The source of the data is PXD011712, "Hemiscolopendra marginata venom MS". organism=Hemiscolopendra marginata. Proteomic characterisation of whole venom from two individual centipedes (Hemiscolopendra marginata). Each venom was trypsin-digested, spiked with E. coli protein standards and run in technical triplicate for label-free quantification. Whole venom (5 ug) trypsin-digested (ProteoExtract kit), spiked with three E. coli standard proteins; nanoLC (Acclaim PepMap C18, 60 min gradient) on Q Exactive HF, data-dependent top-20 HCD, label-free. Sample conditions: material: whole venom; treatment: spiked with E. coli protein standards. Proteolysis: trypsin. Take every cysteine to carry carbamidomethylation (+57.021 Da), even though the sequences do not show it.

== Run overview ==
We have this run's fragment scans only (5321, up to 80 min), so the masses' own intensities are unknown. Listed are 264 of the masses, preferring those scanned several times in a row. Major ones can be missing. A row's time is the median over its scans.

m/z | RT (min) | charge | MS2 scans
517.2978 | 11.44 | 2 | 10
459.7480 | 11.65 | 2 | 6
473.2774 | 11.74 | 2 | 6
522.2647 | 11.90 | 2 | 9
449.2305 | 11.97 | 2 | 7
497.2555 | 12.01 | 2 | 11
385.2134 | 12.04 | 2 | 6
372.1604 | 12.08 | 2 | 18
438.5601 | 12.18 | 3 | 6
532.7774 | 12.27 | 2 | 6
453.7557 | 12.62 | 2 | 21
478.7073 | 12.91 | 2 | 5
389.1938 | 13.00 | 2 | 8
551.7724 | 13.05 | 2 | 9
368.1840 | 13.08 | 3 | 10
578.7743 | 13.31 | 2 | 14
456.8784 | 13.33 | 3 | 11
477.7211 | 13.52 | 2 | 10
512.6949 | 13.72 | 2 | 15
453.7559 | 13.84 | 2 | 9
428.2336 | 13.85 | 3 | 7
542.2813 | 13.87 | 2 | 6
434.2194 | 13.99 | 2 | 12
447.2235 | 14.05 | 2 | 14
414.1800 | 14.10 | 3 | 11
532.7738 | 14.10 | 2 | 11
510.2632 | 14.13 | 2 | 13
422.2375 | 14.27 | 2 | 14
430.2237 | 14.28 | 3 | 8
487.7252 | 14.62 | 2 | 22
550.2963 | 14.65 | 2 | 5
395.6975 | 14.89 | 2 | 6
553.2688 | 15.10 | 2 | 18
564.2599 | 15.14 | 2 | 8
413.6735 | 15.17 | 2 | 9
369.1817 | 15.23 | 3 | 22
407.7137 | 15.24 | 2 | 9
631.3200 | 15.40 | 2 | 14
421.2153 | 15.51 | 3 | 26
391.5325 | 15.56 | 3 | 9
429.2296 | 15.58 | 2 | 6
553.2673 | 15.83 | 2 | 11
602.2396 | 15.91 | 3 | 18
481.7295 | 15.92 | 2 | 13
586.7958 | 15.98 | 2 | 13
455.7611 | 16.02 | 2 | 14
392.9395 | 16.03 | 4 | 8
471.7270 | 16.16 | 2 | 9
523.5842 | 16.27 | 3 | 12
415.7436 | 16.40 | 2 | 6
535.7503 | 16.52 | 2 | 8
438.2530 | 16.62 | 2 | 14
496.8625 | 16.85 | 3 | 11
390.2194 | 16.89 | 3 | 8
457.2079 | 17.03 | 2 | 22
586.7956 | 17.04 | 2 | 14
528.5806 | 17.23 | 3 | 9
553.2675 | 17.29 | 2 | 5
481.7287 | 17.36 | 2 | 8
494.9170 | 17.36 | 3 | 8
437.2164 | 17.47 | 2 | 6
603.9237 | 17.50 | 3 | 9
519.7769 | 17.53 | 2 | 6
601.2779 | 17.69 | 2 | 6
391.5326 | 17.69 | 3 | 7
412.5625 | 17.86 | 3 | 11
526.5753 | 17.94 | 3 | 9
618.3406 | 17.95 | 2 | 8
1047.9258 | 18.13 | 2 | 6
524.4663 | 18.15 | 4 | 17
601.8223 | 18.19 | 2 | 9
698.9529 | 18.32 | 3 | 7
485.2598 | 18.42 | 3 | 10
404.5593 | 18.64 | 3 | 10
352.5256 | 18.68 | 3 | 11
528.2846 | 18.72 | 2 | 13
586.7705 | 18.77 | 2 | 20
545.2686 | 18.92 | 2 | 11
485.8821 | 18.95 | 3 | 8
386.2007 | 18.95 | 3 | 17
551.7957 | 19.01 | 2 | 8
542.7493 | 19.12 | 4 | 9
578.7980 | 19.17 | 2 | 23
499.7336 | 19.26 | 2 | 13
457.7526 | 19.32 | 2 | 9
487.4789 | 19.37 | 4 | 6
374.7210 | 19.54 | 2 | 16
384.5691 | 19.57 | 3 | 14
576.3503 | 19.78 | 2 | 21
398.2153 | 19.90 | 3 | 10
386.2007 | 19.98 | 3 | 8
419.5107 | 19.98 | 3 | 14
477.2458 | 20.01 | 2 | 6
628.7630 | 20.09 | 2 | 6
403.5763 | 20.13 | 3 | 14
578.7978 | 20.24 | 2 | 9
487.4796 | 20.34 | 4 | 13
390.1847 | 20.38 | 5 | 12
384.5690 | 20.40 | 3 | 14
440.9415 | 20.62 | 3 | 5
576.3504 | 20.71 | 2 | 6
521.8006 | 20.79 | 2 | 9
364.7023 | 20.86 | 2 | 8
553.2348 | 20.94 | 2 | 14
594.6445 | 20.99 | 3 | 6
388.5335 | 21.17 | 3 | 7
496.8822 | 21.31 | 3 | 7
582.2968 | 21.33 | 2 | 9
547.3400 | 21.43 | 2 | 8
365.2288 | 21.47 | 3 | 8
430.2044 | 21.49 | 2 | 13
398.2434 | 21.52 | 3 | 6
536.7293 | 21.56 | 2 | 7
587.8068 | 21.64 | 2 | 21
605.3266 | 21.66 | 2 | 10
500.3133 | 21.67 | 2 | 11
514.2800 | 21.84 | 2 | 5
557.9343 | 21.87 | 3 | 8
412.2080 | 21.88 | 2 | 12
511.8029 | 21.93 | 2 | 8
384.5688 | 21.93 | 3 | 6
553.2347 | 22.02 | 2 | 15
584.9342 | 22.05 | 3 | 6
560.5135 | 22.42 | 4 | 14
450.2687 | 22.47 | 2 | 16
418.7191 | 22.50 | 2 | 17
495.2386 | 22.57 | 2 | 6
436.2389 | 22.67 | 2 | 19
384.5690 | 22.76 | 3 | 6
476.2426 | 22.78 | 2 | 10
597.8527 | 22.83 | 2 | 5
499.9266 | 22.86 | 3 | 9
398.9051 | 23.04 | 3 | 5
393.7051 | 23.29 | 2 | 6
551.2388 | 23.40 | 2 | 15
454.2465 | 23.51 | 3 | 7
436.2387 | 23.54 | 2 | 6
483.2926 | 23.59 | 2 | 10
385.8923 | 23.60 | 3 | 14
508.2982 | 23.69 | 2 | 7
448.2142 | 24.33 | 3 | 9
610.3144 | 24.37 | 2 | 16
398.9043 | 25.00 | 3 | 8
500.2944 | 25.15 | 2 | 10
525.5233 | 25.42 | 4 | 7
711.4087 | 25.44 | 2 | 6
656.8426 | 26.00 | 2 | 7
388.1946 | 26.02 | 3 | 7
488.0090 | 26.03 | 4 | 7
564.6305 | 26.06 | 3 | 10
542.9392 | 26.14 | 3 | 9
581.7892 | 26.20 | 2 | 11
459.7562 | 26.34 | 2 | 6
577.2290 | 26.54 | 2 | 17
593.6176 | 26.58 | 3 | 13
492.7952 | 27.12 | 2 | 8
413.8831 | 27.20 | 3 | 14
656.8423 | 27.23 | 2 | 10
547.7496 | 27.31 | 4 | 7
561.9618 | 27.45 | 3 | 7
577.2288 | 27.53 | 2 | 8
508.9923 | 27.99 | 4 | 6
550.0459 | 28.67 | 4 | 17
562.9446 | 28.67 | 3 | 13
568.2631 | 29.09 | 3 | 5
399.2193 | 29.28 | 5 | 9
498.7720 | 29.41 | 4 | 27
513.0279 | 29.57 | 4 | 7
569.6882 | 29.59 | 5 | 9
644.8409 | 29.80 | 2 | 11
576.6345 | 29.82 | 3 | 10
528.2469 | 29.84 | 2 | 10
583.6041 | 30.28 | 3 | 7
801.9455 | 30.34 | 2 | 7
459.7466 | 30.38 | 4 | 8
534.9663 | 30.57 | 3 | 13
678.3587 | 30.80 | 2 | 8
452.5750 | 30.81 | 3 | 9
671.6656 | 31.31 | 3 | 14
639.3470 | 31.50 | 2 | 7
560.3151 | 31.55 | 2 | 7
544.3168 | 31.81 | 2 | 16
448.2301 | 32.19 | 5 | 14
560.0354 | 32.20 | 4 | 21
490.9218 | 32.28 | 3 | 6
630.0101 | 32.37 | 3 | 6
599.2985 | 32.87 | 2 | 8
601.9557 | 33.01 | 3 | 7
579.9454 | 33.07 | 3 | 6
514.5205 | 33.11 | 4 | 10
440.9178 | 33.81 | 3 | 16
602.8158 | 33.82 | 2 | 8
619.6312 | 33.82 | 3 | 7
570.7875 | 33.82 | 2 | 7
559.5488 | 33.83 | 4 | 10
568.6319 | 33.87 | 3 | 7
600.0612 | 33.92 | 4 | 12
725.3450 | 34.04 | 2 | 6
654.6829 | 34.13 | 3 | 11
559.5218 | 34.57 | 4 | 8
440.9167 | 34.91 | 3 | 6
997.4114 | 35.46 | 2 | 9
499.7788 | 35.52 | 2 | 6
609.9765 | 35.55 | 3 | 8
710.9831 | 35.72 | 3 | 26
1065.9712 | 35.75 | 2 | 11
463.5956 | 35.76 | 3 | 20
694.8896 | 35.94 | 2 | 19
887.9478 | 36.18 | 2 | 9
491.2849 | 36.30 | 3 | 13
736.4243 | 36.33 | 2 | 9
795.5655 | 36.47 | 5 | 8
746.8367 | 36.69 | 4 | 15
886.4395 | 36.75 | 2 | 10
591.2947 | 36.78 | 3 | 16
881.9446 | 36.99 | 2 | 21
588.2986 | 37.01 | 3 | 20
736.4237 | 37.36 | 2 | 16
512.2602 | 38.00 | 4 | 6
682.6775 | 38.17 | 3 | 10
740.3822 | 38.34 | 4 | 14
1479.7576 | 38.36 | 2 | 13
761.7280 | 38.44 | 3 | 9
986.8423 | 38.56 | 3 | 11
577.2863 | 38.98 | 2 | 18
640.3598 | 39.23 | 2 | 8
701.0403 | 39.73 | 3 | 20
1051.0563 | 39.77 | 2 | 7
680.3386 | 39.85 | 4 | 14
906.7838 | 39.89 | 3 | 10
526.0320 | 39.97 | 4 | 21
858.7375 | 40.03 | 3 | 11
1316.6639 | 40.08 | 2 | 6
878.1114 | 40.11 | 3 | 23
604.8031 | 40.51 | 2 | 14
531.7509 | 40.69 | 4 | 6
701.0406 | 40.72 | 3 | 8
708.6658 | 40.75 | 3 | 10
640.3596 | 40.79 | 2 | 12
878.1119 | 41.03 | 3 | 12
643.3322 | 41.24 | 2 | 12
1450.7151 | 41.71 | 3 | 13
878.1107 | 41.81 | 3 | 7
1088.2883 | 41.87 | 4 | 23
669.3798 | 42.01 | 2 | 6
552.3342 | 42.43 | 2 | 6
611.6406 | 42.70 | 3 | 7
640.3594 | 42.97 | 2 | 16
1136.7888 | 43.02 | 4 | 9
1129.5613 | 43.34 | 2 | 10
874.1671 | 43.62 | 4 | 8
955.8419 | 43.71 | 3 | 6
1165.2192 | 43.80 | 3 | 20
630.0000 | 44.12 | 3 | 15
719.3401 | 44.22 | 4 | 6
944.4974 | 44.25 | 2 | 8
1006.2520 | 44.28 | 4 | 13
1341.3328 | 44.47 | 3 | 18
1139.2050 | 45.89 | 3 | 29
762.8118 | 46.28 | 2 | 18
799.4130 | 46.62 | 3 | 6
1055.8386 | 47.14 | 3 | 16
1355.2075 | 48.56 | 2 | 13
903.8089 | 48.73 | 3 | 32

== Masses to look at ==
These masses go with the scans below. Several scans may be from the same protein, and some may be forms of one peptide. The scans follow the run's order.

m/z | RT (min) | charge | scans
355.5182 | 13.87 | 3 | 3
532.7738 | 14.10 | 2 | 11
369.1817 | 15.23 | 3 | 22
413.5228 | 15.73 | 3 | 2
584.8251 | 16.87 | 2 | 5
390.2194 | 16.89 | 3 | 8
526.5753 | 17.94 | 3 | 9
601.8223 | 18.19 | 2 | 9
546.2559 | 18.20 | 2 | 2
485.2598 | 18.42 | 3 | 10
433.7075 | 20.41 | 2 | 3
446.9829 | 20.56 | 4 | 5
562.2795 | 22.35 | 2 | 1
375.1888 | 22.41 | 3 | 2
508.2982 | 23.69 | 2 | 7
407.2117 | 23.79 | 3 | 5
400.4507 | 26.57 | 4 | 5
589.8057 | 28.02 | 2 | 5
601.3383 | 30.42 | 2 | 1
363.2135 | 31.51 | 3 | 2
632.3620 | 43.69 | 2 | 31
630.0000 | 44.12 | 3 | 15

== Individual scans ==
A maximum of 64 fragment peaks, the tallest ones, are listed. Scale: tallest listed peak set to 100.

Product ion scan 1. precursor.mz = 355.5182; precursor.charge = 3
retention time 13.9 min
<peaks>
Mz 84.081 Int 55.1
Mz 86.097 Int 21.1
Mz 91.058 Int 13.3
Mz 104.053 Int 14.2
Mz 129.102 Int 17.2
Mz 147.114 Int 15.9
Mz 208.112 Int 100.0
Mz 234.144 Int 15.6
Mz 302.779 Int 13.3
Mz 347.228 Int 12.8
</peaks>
Peak identities:
- 84.081: K-NH3 immonium
- 86.097: L/I immonium
- 104.053: M immonium
- 129.102: y1-H2O+
- 147.114: y1+
- 234.144: y2+
- 347.228: y3+
Peptide candidates:
  KAGENSMLSK (fairly high)

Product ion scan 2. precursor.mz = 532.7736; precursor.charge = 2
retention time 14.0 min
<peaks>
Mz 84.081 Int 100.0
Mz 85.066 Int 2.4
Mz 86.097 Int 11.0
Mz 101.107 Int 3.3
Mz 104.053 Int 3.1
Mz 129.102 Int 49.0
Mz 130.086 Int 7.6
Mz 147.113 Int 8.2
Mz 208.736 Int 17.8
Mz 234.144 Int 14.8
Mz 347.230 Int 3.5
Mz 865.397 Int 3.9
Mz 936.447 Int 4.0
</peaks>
The same neutral mass as scan 1, in a different charge state and at about the same time. Recurring here: that scan's y1+, y2+ and y3+.
Peak identities:
- 84.081: K-NH3 immonium
- 86.097: L/I immonium
- 101.107: a1+
- 104.053: M immonium
- 129.102: y1-H2O+
- 130.086: y1-NH3+
- 147.113: y1+
- 234.144: y2+
- 347.230: y3+
- 865.397: y8+
- 936.447: y9+
Peptide candidates:
  KAGENSMLSK (high)

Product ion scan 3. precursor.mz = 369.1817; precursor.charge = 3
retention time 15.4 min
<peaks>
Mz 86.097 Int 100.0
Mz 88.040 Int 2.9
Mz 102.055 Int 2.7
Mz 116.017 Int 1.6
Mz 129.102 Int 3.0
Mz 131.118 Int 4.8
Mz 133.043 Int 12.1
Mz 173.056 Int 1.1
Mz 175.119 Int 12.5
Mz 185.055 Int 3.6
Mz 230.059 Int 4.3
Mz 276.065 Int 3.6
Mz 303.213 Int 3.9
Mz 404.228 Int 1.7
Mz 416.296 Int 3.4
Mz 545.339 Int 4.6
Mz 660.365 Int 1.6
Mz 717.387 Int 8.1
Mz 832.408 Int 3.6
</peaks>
Peak identities:
- 86.097: L/I immonium
- 88.040: D immonium
- 102.055: E immonium
- 133.043: C(cam) immonium
- 173.056: int. DG
- 175.119: y1+
- 276.065: int. CD
- 303.213: y2+
- 416.296: y3+
- 545.339: y4+
- 660.365: y5+
- 717.387: y6+
- 832.408: y7+
Peptide candidates:
  ICDGDELKR (high)

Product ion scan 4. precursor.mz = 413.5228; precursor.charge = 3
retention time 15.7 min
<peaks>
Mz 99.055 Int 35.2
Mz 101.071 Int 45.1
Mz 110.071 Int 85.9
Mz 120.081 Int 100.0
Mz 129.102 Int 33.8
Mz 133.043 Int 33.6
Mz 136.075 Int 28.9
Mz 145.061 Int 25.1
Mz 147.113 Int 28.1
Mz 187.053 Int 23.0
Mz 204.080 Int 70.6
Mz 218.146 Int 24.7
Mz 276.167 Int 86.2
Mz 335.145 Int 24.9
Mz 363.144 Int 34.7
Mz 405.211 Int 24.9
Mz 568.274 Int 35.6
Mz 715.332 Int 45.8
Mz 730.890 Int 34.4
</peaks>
Peak identities:
- 101.071: Q immonium
- 110.071: H immonium
- 120.081: F immonium
- 136.075: Y immonium
- 145.061: b2+
- 276.167: y2+
- 405.211: y3+
- 568.274: y4+
Peptide candidates:
  GSQGGHFYETR (high)

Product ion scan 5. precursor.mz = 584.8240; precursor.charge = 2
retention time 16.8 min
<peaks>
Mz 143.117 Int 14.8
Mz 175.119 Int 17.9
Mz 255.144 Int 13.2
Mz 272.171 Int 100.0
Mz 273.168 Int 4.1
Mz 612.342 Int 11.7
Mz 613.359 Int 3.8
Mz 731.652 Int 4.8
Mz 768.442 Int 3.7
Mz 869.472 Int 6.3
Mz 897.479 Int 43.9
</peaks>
Peak identities:
- 143.117: a2+
- 175.119: y1+
- 255.144: y2-NH3+
- 272.171: y2+
- 613.359: y5+
- 768.442: b7+
- 897.479: b8+
Peptide candidates:
  AVDNRVIEPR (fairly high)

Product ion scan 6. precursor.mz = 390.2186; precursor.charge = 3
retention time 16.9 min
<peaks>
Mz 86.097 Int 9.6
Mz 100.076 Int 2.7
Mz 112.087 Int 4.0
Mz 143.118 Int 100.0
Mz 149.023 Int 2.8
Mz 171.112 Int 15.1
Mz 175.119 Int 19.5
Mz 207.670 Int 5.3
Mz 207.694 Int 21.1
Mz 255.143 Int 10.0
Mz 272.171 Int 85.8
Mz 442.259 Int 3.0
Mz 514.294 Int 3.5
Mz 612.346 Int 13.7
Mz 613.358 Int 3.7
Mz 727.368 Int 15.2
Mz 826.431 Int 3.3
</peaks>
Same neutral mass as scan 5, at another charge and at about the same time. Recurring here: that scan's y1+, y2+ and y5+.
Peak identities:
- 86.097: L/I immonium
- 112.087: R-NH3 immonium
- 143.118: a2+
- 171.112: b2+
- 175.119: y1+
- 255.143: y2-NH3+
- 272.171: y2+
- 442.259: y7++
- 514.294: y4+
- 613.358: y5+
Peptide candidates:
  AVDNRVIEPR (high)

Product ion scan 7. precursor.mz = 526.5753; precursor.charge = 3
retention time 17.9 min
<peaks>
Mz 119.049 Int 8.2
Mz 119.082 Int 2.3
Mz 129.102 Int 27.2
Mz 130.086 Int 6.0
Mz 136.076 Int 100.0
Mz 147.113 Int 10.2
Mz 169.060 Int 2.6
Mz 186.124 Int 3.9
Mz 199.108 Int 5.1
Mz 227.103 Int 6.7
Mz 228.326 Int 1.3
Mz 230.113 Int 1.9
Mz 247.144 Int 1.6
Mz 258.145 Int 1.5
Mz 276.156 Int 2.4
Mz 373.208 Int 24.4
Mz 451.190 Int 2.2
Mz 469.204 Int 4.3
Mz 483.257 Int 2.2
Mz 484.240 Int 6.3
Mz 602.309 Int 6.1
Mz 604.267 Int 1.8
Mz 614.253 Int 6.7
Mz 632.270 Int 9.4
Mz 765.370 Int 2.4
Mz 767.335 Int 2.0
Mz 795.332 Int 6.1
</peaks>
Peak identities:
- 129.102: y1-H2O+
- 130.086: y1-NH3+
- 136.076: Y immonium
- 147.113: y1+
- 169.060: b2-H2O+
- 186.124: int. GK
- 199.108: int. PE-CO
- 227.103: int. PE
- 230.113: int. TQ
- 258.145: y2-H2O+
- 276.156: y2+
- 373.208: y3+
- 469.204: b5-H2O+
- 483.257: y4-H2O+
- 484.240: y4-NH3+
- 602.309: y5+
- 632.270: b6-H2O+
- 765.370: y6+
- 795.332: b7-H2O+
Peptide candidates:
  EGDGKYYYTQPEK (fairly high)

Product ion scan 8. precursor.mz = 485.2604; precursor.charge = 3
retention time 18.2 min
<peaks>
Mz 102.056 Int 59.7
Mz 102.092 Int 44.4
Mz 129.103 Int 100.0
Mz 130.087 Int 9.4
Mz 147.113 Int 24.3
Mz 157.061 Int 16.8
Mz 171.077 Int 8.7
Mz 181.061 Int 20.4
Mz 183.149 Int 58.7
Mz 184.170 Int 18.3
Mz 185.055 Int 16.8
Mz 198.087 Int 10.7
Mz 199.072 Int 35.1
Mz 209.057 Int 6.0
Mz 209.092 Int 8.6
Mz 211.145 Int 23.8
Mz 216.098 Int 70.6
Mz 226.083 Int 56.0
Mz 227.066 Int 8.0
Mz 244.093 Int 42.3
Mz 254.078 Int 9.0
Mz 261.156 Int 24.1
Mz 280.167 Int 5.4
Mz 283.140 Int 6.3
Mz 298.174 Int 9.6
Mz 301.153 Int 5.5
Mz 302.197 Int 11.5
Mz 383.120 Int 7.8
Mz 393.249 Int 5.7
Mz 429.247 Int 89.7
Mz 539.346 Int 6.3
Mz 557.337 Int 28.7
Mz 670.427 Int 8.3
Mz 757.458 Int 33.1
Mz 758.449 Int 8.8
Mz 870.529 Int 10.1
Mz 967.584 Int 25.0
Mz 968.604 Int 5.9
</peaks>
Peak identities:
- 102.056: E immonium
- 129.103: y1-H2O+
- 130.087: y1-NH3+
- 147.113: y1+
- 183.149: int. PL-CO
- 211.145: int. PL
- 216.098: a2+
- 226.083: b2-H2O+
- 227.066: b2-NH3+
- 244.093: b2+
- 261.156: y2+
- 280.167: int. PLS-H2O
- 283.140: int. PAN
- 298.174: int. PLS
- 429.247: y4+
- 557.337: y5+
- 670.427: y6+
- 757.458: y7+
- 870.529: y8+
- 967.584: y9+
Peptide candidates:
  NENEPLSIKPANK (high)

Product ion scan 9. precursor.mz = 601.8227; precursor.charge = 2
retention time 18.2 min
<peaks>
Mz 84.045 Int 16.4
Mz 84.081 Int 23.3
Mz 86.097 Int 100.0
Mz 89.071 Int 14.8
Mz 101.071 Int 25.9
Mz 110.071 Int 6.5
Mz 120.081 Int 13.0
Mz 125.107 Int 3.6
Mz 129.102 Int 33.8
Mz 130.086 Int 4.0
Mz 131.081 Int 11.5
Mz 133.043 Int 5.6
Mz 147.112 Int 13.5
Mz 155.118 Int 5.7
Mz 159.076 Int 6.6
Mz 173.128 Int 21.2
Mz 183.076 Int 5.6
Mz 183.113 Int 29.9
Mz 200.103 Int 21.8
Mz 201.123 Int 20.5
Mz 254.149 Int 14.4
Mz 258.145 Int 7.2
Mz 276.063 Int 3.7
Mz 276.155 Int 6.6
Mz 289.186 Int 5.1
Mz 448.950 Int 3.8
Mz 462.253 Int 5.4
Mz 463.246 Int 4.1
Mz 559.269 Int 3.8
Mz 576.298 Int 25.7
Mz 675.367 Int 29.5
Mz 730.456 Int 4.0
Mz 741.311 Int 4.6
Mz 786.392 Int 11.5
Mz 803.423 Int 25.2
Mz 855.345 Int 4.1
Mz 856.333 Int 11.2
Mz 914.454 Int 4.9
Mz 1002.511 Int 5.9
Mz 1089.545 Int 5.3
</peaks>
Peak identities:
- 84.045: E-H2O immonium
- 84.081: K-NH3 immonium
- 86.097: L/I immonium
- 101.071: Q immonium
- 129.102: y1-H2O+
- 130.086: y1-NH3+
- 131.081: int. SA-CO
- 147.112: y1+
- 159.076: int. SA
- 173.128: a2+
- 183.113: b2-H2O+
- 200.103: int. AQ
- 201.123: b2+
- 254.149: b3-H2O+
- 258.145: y2-H2O+
- 276.155: y2+
- 462.253: y4+
- 559.269: y5-NH3+
- 576.298: y5+
- 675.367: y6+
- 786.392: y7-NH3+
- 803.423: y7+
- 914.454: y8-NH3+
- 1002.511: y9+
- 1089.545: y10+
Peptide candidates:
  LSAQQVNSVEK (high)

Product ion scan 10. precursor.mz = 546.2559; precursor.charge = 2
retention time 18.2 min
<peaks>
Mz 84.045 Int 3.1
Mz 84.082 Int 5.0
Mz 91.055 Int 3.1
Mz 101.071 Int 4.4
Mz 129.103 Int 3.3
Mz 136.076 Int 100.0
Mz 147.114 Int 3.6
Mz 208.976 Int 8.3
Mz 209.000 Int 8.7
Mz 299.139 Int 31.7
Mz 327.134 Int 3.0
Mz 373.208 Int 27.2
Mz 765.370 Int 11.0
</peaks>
Relative to scan 7, the neutral mass is about 486.21 Da lighter. The peaks in common include that scan's y1+, y3+ and y6+.
Peak identities:
- 84.045: E-H2O immonium
- 84.082: K-NH3 immonium
- 101.071: Q immonium
- 129.103: y1-H2O+
- 136.076: Y immonium
- 147.114: y1+
- 299.139: a2+
- 327.134: b2+
- 373.208: y3+
- 765.370: y6+
Peptide candidates:
  YYYTQPEK (fairly high)

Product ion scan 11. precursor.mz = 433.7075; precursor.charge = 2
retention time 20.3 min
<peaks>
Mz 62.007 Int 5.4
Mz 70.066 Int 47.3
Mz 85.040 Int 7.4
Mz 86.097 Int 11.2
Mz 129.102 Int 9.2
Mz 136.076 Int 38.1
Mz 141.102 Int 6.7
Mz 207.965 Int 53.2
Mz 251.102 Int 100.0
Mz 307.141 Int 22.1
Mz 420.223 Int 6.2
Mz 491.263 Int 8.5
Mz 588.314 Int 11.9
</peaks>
Peak identities:
- 70.066: P immonium
- 86.097: L/I immonium
- 129.102: y1-H2O+
- 136.076: Y immonium
- 251.102: a2+
- 307.141: y2+
- 420.223: y3+
- 491.263: y4+
- 588.314: y5+
Peptide candidates:
  DYPALCK (high)

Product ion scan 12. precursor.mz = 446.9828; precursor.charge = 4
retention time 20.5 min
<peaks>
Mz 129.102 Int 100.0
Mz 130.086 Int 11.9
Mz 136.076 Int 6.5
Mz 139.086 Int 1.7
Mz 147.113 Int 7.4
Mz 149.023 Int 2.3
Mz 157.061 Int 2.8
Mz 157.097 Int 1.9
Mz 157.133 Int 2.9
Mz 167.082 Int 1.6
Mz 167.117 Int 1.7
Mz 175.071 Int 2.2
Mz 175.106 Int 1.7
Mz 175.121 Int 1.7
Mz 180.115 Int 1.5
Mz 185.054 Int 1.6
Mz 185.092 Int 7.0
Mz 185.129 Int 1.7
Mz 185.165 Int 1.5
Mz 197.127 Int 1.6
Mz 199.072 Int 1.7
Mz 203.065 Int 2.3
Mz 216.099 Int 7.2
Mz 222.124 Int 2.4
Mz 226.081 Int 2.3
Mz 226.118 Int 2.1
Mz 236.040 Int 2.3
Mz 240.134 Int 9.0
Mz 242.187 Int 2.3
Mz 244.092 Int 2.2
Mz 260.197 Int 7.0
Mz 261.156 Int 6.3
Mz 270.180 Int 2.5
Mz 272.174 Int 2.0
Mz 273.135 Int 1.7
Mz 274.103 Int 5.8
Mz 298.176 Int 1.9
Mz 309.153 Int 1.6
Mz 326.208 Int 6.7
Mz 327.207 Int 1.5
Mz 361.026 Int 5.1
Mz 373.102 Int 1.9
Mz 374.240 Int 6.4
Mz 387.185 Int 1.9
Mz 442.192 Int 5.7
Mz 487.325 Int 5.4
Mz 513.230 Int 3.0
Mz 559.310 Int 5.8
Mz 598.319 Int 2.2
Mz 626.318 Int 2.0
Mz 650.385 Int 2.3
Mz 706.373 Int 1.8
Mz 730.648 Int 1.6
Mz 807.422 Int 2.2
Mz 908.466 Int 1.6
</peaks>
Peak identities: none made
Peptide candidates: unidentified

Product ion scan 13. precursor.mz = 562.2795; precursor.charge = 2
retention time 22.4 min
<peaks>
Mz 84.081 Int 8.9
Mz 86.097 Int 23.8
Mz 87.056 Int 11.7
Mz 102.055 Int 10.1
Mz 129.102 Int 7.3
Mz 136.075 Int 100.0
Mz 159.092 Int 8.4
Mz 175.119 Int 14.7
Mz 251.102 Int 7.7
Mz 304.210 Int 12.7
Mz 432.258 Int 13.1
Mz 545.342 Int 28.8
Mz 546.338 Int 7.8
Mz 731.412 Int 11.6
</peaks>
Peak identities:
- 84.081: K-NH3 immonium
- 86.097: L/I immonium
- 87.056: N immonium
- 102.055: E immonium
- 136.075: Y immonium
- 159.092: W immonium
- 175.119: y1+
- 251.102: a2+
- 432.258: y3+
- 545.342: y4+
- 731.412: y5+
Peptide candidates:
  YDNWLKER (high)

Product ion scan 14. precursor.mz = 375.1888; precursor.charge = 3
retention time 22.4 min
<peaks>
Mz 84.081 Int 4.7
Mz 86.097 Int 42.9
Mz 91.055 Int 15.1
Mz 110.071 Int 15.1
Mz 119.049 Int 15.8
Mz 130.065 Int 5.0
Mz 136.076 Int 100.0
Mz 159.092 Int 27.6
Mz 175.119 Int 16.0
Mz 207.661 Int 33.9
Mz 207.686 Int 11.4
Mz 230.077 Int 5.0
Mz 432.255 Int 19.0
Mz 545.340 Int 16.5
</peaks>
The same neutral mass as scan 13, in a different charge state and at about the same time. Recurring here: that scan's y1+, y3+ and y4+.
Peak identities:
- 84.081: K-NH3 immonium
- 86.097: L/I immonium
- 136.076: Y immonium
- 159.092: W immonium
- 175.119: y1+
- 230.077: int. DN
- 432.255: y3+
- 545.340: y4+
Peptide candidates:
  YDNWLKER (fairly high)

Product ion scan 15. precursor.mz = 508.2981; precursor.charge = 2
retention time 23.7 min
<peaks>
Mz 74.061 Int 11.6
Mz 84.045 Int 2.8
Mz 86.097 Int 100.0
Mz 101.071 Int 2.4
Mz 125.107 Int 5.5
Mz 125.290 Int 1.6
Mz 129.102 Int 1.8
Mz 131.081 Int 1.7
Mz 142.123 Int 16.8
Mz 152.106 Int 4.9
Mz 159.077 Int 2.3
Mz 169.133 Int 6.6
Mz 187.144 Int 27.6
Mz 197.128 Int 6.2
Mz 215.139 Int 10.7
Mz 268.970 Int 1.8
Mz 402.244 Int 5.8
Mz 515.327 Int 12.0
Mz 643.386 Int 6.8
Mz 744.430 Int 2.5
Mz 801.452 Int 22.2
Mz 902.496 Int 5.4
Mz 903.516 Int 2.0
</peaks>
Peak identities:
- 74.061: T immonium
- 84.045: Q-NH3 immonium
- 86.097: L/I immonium
- 101.071: Q immonium
- 131.081: int. TG-CO
- 159.077: int. TG
- 187.144: a2+
- 197.128: b2-H2O+
- 215.139: b2+
- 402.244: y3+
- 515.327: y4+
- 643.386: y5+
- 744.430: y6+
- 801.452: y7+
- 902.496: y8+
Peptide candidates:
  LTGTQLNRL (high)

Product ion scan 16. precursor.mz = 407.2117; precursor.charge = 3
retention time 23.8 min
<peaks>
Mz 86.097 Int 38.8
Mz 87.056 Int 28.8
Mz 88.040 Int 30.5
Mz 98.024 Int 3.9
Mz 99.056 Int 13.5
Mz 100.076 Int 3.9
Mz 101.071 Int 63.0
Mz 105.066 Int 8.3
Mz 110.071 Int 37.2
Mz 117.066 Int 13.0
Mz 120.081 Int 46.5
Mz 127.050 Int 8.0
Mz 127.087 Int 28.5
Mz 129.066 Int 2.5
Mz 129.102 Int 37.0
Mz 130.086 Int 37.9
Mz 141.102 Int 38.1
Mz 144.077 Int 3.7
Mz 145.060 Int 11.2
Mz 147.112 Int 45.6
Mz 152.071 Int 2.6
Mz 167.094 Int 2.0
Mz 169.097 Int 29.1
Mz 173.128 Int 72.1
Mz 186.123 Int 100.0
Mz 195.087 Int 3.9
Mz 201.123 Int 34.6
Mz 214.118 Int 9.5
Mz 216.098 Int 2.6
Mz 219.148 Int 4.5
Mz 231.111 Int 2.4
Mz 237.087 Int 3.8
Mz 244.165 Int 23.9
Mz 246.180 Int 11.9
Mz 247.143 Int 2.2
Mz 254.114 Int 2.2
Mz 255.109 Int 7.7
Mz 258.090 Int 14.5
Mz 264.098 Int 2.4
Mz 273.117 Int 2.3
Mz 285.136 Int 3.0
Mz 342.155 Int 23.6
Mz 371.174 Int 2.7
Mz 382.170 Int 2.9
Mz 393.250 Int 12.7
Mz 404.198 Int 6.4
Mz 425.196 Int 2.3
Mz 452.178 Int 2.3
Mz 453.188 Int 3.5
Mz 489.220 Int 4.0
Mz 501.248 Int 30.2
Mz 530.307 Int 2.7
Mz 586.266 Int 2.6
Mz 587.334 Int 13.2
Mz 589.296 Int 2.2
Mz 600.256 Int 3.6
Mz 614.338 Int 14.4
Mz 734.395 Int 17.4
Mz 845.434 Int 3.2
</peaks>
Peak identities:
- 87.056: a1+
- 101.071: Q immonium
- 110.071: H immonium
- 120.081: F immonium
- 129.102: y1-H2O+
- 130.086: y1-NH3+
- 147.112: y1+
- 186.123: a2+
- 214.118: b2+
- 246.180: y2+
- 254.114: b3-NH3+
- 255.109: int. GSQ-H2O
- 273.117: int. GSQ
- 342.155: int. FGH
- 393.250: y3+
- 489.220: int. FGHF
- 530.307: y4+
- 587.334: y5+
- 734.395: y6+
- 845.434: y7-NH3+
Peptide candidates:
  NVGSQFGHFVK (high)

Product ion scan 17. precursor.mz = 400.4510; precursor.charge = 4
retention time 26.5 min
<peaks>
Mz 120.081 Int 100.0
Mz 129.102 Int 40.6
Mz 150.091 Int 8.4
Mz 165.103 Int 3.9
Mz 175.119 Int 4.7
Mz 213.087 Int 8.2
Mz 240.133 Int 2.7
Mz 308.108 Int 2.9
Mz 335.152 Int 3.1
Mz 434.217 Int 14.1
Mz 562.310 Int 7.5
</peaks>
Peak identities:
- 120.081: F immonium
- 175.119: y1+
- 213.087: int. PD
- 308.108: b2+
- 335.152: y2+
- 434.217: y3+
- 562.310: y4+
Peptide candidates:
  FCEKFPDLKVCR (fairly high)

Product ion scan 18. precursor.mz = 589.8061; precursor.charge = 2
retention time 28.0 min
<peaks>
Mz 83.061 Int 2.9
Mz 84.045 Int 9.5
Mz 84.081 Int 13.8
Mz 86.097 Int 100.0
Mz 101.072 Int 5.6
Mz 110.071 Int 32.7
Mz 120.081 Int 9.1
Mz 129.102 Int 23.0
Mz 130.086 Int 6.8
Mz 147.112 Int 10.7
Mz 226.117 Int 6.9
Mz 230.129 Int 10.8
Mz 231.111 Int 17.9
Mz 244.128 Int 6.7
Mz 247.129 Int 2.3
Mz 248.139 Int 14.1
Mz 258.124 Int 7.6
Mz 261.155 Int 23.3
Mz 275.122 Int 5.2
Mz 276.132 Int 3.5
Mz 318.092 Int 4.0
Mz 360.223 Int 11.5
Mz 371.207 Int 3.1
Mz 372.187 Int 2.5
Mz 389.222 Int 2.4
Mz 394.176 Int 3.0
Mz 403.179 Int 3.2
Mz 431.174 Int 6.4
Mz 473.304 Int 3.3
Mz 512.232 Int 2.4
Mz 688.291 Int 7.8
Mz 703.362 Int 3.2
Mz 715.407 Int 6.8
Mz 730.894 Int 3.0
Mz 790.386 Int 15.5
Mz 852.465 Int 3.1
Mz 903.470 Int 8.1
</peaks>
Peak identities:
- 84.045: Q-NH3 immonium
- 84.081: K-NH3 immonium
- 86.097: L/I immonium
- 101.072: a1+
- 120.081: F immonium
- 129.102: y1-H2O+
- 130.086: y1-NH3+
- 147.112: y1+
- 244.128: y2-NH3+
- 248.139: a2+
- 258.124: b2-H2O+
- 261.155: y2+
- 276.132: b2+
- 318.092: int. SDD
- 360.223: y3+
- 371.207: b3-H2O+
- 372.187: b3-NH3+
- 389.222: b3+
- 431.174: int. LSDD
- 473.304: y4+
- 688.291: b6-H2O+
- 703.362: y6+
- 790.386: y7+
- 903.470: y8+
Peptide candidates:
  QFLSDDIVNK (high)

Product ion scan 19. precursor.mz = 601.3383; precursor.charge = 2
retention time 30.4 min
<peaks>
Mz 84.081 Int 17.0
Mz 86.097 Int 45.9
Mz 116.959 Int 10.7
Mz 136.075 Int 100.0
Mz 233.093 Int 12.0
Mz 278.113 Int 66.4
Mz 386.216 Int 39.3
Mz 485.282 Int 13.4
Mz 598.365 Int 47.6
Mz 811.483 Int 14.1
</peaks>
Peak identities:
- 86.097: L/I immonium
- 136.075: Y immonium
- 278.113: b2+
- 386.216: y3+
- 485.282: y4+
- 598.365: y5+
- 811.483: y7+
Peptide candidates:
  YNLNVIVPRN (high)

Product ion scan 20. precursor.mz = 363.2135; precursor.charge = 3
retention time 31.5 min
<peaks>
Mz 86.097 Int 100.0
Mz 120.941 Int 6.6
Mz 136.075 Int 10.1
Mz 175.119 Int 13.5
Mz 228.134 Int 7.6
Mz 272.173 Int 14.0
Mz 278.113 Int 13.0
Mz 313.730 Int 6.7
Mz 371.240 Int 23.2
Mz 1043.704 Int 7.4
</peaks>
Compared with scan 19, the neutral mass is about 114.04 Da lighter. Shared peaks include that scan's b2+. Moved by the same mass: that scan's y3+ to 272.173 (y2+ here), y4+ to 371.240 (y3+ here).
Peak identities:
- 86.097: L/I immonium
- 136.075: Y immonium
- 175.119: y1+
- 228.134: int. NL
- 272.173: y2+
- 278.113: b2+
- 371.240: y3+
Peptide candidates:
  YNLNVIVPR (high)

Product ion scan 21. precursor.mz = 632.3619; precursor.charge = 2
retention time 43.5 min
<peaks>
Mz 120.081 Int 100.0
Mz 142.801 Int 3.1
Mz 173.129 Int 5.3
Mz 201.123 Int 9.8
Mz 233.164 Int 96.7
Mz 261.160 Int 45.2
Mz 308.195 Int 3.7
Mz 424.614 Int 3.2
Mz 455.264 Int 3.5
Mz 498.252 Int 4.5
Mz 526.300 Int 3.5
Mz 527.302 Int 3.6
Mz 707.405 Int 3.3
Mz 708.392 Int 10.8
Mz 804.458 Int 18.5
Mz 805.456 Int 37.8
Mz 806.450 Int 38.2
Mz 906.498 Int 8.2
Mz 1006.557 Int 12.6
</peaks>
Peak identities: none made
Peptide candidates: no peptide assigned

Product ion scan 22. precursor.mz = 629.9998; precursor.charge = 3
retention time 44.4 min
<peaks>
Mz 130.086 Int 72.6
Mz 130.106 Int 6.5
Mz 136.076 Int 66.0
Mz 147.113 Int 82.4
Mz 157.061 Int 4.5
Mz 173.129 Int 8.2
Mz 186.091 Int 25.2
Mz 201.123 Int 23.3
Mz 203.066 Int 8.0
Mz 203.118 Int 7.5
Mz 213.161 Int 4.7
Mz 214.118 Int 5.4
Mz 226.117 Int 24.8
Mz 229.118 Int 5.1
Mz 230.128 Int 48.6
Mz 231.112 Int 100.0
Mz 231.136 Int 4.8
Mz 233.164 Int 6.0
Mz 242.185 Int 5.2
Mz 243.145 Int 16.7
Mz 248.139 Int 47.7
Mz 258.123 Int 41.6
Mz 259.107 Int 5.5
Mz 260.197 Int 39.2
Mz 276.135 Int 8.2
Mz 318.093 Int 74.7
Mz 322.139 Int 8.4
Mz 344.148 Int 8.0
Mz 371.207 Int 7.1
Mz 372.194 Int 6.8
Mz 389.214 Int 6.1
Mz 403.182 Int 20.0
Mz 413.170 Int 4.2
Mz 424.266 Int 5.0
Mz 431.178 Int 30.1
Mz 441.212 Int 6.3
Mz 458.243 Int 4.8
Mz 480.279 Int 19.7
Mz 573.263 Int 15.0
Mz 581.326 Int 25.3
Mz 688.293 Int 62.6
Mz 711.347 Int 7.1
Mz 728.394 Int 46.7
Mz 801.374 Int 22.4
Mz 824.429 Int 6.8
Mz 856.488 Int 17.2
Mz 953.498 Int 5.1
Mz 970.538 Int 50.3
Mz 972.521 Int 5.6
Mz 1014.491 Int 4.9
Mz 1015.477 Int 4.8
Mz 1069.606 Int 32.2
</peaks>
Compared with scan 18, this peptide measures about 709.38 Da heavier. The peaks in common include scan 18's b2+, b3+ and y1+. Shifted by that mass: scan 18's y2+ to 970.538 (y8+ here), y3+ to 1069.606 (y9+ here).
Peak identities:
- 130.086: y1-NH3+
- 136.076: Y immonium
- 147.113: y1+
- 173.129: int. LS-CO
- 201.123: int. LS
- 203.066: int. SD
- 213.161: int. IV
- 214.118: int. VN
- 229.118: int. DI
- 242.185: y2-H2O+
- 243.145: int. NK
- 248.139: a2+
- 258.123: b2-H2O+
- 259.107: b2-NH3+
- 260.197: y2+
- 276.135: b2+
- 318.093: int. SDD
- 322.139: int. TGY
- 371.207: b3-H2O+
- 372.194: b3-NH3+
- 389.214: b3+
- 431.178: int. LSDD
- 458.243: b4-H2O+
- 480.279: y4+
- 573.263: b5-H2O+
- 581.326: y5+
- 688.293: b6-H2O+
- 728.394: y6+
- 801.374: b7-H2O+
- 856.488: y7+
- 953.498: y8-NH3+
- 970.538: y8+
- 1014.491: b9-H2O+
- 1015.477: b9-NH3+
- 1069.606: y9+
Peptide candidates:
  QFLSDDIVNKFTGYLK (high)

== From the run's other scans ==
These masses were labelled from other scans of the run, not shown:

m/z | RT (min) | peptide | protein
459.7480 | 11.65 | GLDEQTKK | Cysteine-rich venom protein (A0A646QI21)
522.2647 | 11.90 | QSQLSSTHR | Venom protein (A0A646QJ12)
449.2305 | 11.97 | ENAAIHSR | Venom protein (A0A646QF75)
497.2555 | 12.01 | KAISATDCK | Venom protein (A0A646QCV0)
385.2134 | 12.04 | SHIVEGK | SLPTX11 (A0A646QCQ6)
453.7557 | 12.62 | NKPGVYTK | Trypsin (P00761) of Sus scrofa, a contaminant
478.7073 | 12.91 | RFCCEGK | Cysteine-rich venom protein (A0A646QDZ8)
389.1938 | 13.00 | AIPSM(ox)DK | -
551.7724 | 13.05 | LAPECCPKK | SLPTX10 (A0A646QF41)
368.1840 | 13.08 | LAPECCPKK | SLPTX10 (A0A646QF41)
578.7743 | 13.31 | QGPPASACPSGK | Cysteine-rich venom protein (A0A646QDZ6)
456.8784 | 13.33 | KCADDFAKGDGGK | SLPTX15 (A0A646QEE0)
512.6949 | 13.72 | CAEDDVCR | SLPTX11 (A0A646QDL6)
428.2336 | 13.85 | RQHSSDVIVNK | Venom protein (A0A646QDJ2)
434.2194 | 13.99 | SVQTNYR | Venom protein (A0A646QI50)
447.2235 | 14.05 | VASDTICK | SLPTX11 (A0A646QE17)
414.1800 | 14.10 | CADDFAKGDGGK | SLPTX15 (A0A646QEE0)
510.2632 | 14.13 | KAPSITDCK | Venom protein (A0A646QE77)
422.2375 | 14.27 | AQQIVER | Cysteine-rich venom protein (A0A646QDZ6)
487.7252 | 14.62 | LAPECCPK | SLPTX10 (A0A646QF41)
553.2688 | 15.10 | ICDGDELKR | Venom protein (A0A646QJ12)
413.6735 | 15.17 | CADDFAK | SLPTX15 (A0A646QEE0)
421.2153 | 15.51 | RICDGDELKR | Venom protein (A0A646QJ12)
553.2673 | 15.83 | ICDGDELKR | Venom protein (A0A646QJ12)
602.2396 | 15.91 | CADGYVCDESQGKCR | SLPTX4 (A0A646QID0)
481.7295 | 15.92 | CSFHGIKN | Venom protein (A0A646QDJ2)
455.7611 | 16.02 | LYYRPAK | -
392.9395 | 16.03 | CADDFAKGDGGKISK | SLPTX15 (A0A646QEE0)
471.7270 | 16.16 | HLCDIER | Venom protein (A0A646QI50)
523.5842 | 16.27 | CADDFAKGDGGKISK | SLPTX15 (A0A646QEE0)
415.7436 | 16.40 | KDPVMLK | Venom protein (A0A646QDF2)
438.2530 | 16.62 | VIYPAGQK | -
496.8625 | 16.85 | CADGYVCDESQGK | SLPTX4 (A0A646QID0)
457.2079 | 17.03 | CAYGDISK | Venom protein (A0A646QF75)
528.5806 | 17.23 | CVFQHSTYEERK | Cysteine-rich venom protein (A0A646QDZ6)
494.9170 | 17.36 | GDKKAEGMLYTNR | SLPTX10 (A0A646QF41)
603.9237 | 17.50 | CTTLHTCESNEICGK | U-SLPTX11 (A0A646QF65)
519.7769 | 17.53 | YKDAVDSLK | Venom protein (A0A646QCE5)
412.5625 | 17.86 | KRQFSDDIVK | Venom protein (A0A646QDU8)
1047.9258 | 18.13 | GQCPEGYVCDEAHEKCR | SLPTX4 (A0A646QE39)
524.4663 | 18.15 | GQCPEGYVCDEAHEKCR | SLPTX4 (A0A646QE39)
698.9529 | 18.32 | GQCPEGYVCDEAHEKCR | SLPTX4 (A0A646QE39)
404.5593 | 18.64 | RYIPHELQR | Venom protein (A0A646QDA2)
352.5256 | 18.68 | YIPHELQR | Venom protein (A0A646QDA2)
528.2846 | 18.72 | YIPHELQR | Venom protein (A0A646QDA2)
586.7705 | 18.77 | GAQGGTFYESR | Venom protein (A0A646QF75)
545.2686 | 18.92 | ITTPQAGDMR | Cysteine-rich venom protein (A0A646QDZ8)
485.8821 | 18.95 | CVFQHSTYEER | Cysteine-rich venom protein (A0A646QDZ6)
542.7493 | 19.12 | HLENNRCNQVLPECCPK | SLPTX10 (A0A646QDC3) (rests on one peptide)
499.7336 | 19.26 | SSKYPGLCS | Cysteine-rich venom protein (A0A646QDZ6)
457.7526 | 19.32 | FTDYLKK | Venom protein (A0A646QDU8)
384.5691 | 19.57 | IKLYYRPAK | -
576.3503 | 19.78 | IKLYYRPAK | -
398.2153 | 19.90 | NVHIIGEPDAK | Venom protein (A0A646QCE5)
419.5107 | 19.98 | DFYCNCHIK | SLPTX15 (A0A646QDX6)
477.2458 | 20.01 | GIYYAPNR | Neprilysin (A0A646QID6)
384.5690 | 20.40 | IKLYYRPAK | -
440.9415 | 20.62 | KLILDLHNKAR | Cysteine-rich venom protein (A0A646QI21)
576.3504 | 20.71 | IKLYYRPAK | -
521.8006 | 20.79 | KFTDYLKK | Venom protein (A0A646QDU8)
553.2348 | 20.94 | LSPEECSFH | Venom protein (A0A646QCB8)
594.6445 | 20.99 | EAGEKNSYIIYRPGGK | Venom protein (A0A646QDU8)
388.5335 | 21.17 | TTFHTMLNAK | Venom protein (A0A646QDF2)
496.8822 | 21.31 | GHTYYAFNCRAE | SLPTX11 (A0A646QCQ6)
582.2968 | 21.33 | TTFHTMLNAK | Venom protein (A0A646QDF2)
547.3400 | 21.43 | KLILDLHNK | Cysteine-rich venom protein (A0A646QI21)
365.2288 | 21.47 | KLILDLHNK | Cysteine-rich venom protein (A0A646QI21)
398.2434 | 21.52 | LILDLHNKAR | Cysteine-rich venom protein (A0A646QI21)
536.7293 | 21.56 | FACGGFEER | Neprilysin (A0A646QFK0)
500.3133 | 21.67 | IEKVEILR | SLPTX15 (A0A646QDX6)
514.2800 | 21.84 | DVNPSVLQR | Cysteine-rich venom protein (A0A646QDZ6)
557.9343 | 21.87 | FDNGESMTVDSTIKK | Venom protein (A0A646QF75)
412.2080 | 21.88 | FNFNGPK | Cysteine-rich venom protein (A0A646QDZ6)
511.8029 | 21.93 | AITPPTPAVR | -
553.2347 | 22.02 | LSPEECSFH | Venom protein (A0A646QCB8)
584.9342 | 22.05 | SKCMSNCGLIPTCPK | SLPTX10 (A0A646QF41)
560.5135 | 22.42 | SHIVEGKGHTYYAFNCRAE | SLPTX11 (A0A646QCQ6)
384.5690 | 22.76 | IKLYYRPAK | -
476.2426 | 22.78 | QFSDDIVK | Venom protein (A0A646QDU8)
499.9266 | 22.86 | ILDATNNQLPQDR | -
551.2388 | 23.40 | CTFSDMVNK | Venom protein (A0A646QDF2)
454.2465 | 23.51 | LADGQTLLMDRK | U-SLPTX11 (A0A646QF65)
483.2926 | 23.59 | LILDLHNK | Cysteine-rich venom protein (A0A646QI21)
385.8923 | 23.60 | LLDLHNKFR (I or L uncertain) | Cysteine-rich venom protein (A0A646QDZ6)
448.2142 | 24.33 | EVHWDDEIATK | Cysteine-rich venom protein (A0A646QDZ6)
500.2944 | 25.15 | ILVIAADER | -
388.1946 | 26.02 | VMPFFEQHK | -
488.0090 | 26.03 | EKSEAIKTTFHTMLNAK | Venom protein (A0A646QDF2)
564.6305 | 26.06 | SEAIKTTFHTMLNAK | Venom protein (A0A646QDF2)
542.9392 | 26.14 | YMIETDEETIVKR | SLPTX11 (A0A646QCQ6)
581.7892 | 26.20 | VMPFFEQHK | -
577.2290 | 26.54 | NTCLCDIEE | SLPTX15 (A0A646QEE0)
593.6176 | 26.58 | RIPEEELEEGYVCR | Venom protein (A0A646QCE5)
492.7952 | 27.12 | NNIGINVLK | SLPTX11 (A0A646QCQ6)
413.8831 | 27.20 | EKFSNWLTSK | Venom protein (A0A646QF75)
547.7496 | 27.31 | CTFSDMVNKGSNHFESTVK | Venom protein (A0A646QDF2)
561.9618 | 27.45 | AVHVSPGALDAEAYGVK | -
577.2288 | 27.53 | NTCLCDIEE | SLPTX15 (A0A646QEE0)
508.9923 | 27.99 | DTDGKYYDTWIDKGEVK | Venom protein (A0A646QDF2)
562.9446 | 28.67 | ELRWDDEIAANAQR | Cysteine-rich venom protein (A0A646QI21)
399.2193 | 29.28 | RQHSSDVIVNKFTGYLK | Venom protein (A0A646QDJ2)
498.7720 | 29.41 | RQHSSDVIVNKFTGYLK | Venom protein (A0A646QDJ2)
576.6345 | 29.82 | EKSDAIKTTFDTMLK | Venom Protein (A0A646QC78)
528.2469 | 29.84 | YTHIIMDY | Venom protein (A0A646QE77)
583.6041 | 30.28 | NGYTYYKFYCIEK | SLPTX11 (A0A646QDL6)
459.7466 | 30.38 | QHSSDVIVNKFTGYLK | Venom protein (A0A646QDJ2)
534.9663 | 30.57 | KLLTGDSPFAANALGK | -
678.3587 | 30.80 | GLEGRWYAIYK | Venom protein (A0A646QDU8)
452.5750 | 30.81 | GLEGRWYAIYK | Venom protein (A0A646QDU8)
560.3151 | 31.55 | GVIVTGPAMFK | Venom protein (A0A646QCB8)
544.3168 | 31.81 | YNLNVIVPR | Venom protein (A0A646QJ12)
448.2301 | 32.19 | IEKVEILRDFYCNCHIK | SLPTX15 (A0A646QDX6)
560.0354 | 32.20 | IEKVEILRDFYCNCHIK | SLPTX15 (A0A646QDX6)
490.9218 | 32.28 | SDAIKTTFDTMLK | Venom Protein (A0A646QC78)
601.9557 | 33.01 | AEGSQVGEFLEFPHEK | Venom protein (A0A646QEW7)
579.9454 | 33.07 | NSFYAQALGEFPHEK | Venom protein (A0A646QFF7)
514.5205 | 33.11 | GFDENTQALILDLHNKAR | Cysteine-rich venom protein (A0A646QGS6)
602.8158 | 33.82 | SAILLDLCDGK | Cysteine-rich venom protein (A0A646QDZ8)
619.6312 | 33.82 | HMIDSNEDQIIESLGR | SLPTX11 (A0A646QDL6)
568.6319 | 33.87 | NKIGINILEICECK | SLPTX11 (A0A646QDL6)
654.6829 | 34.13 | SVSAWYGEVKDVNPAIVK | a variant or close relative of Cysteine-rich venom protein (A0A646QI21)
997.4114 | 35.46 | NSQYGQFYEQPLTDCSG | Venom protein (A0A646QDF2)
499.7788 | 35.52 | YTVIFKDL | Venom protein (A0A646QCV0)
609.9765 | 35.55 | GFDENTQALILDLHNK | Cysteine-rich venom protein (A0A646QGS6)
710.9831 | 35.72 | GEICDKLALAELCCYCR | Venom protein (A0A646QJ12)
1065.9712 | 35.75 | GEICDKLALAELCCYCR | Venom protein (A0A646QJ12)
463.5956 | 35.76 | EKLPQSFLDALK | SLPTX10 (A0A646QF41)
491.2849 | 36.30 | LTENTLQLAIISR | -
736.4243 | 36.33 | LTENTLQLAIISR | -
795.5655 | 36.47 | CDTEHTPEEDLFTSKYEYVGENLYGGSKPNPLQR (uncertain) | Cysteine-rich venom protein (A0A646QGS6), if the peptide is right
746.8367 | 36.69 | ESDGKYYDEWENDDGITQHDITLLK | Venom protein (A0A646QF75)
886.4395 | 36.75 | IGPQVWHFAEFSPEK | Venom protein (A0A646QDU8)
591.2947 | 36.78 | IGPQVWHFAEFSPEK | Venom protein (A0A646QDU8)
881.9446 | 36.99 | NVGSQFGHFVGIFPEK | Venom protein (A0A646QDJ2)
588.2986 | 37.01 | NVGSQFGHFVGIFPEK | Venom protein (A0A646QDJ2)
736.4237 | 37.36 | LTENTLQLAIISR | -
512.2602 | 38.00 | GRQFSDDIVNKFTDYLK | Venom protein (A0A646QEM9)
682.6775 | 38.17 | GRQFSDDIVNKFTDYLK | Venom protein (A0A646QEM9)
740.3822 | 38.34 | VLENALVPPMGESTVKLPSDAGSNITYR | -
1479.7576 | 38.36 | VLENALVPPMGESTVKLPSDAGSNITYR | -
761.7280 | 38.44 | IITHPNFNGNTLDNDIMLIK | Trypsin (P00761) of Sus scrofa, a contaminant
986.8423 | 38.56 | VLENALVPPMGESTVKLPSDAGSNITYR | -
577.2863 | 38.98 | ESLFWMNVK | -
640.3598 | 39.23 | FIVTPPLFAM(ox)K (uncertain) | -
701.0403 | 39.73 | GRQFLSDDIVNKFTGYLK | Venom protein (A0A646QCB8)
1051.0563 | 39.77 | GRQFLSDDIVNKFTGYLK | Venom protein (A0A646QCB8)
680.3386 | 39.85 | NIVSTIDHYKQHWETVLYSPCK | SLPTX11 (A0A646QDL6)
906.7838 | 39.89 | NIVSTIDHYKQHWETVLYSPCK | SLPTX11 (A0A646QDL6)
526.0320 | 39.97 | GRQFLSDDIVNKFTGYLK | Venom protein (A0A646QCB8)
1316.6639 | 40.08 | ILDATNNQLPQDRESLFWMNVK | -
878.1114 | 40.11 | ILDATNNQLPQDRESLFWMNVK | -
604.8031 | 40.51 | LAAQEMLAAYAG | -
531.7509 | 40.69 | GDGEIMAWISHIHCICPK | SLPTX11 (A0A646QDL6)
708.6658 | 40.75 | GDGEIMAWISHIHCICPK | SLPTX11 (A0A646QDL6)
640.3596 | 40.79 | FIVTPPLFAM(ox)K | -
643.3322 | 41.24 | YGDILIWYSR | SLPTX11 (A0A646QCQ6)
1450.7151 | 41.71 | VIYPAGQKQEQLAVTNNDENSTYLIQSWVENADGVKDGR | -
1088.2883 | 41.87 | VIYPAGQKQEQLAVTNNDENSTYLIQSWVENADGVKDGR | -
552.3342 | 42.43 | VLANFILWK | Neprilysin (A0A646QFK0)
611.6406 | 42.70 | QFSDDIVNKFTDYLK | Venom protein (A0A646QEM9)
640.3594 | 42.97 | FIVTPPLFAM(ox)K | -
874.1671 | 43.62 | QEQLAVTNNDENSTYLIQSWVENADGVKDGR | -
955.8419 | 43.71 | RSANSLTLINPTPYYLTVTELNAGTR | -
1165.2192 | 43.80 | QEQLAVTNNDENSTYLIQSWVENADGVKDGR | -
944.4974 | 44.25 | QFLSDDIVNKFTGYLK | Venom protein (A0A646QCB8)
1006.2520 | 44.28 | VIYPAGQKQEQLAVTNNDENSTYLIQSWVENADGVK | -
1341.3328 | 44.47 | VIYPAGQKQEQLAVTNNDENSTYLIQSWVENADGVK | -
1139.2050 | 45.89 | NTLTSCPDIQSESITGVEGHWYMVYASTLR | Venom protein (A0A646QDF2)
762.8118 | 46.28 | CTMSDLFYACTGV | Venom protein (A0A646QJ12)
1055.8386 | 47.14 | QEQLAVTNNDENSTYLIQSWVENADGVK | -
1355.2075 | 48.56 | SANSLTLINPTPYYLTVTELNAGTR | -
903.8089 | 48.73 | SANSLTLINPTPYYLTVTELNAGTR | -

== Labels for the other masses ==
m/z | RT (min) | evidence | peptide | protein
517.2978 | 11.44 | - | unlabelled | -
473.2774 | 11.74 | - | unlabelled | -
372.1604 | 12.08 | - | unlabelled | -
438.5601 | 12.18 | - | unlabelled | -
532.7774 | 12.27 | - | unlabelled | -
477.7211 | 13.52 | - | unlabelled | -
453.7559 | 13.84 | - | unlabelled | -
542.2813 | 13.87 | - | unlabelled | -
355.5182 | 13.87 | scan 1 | KAGENSMLSK | Venom protein (A0A646QJ12)
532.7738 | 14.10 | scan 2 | KAGENSMLSK | Venom protein (A0A646QJ12)
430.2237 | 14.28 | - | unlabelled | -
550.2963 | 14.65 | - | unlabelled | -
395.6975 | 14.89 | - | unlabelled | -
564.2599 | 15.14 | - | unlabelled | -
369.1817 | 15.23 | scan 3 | ICDGDELKR | Venom protein (A0A646QJ12)
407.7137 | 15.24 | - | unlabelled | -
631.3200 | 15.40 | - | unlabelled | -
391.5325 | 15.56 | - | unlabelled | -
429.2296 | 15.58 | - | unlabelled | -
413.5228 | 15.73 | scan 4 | GSQGGHFYETR | Venom protein (A0A646QF81)
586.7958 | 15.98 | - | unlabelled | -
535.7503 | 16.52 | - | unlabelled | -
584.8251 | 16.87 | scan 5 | AVDNRVIEPR | Venom protein (A0A646QJ12)
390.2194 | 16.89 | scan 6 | AVDNRVIEPR | Venom protein (A0A646QJ12)
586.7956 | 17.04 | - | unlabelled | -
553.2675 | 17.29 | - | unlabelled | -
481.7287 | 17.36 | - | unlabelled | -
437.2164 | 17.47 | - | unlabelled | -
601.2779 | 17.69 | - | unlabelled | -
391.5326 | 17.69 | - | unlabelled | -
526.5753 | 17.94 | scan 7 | EGDGKYYYTQPEK | Venom protein (A0A646QCB8)
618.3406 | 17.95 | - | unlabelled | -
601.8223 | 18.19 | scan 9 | LSAQQVNSVEK | Venom protein (A0A646QDA2)
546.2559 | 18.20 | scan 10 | YYYTQPEK | Venom protein (A0A646QCB8)
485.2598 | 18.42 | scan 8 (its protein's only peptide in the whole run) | NENEPLSIKPANK | Venom protein (A0A646QEL4) (rests on one peptide)
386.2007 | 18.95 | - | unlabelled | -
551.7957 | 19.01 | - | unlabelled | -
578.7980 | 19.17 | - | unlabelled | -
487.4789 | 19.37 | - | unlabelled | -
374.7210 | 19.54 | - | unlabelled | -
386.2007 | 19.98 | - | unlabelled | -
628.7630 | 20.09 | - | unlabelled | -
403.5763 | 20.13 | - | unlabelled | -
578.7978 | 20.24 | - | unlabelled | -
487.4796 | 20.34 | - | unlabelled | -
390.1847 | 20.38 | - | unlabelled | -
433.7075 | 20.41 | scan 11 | DYPALCK | Cysteine-rich venom protein (A0A646QGS6)
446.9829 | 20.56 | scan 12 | unlabelled | -
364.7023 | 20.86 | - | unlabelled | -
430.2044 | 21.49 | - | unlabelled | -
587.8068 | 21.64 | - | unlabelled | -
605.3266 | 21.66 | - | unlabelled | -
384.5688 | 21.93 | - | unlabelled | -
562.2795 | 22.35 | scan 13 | YDNWLKER | Venom protein (A0A646QF81)
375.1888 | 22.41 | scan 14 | YDNWLKER | Venom protein (A0A646QF81)
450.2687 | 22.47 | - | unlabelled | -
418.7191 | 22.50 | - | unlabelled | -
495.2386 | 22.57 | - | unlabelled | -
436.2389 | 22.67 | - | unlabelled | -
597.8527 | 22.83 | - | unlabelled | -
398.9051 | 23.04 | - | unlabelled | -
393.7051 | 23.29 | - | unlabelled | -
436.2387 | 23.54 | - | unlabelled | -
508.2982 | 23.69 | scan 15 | LTGTQLNRL | Venom protein (A0A646QJ12)
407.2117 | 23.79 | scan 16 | NVGSQFGHFVK | Venom protein (A0A646QCB8)
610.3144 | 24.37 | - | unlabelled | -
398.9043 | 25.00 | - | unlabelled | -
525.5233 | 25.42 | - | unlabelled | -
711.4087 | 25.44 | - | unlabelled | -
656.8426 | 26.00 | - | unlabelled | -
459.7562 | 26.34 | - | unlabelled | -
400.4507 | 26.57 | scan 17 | FCEKFPDLKVCR | SLPTX11 (A0A646QI28)
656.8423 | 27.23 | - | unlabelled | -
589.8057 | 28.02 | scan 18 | QFLSDDIVNK | Venom protein (A0A646QCB8)
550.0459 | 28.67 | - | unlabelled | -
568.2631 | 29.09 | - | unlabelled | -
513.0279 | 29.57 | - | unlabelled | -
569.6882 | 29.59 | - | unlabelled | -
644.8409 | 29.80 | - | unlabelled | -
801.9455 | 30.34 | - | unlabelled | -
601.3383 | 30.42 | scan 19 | YNLNVIVPRN | Venom protein (A0A646QJ12)
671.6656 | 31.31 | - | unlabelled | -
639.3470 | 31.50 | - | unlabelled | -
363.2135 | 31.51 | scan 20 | YNLNVIVPR | Venom protein (A0A646QJ12)
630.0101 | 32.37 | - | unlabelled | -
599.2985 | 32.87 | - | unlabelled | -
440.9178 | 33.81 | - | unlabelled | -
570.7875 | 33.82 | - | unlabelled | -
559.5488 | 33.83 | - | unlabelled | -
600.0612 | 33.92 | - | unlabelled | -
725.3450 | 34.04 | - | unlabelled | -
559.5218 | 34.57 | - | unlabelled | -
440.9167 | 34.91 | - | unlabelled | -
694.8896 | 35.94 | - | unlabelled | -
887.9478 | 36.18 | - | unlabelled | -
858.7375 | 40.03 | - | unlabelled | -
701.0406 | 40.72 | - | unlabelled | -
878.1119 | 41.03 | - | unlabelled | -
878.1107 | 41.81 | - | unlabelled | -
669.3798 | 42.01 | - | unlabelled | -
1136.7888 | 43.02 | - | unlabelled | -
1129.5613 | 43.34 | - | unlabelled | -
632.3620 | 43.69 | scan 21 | unlabelled | -
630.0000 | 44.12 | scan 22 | QFLSDDIVNKFTGYLK | Venom protein (A0A646QCB8)
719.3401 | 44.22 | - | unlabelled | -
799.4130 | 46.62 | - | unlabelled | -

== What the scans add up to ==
- Scans 1, 2, 3, 5, 6, 15, 19 and 20: 6 peptides of Venom protein (A0A646QJ12, Hemiscolopendra marginata). These scans cover residues 31-39, 53-72 and 83-101 of its 133 residues.
- Scans 4, 13 and 14: 2 peptides of Venom protein (A0A646QF81, Hemiscolopendra marginata). These scans cover residues 158-176 of its 183 residues.
- Scans 7, 10, 16, 18 and 22: 5 peptides of Venom protein (A0A646QCB8, Hemiscolopendra marginata). These scans cover residues 90-102 and 144-170 of its 179 residues.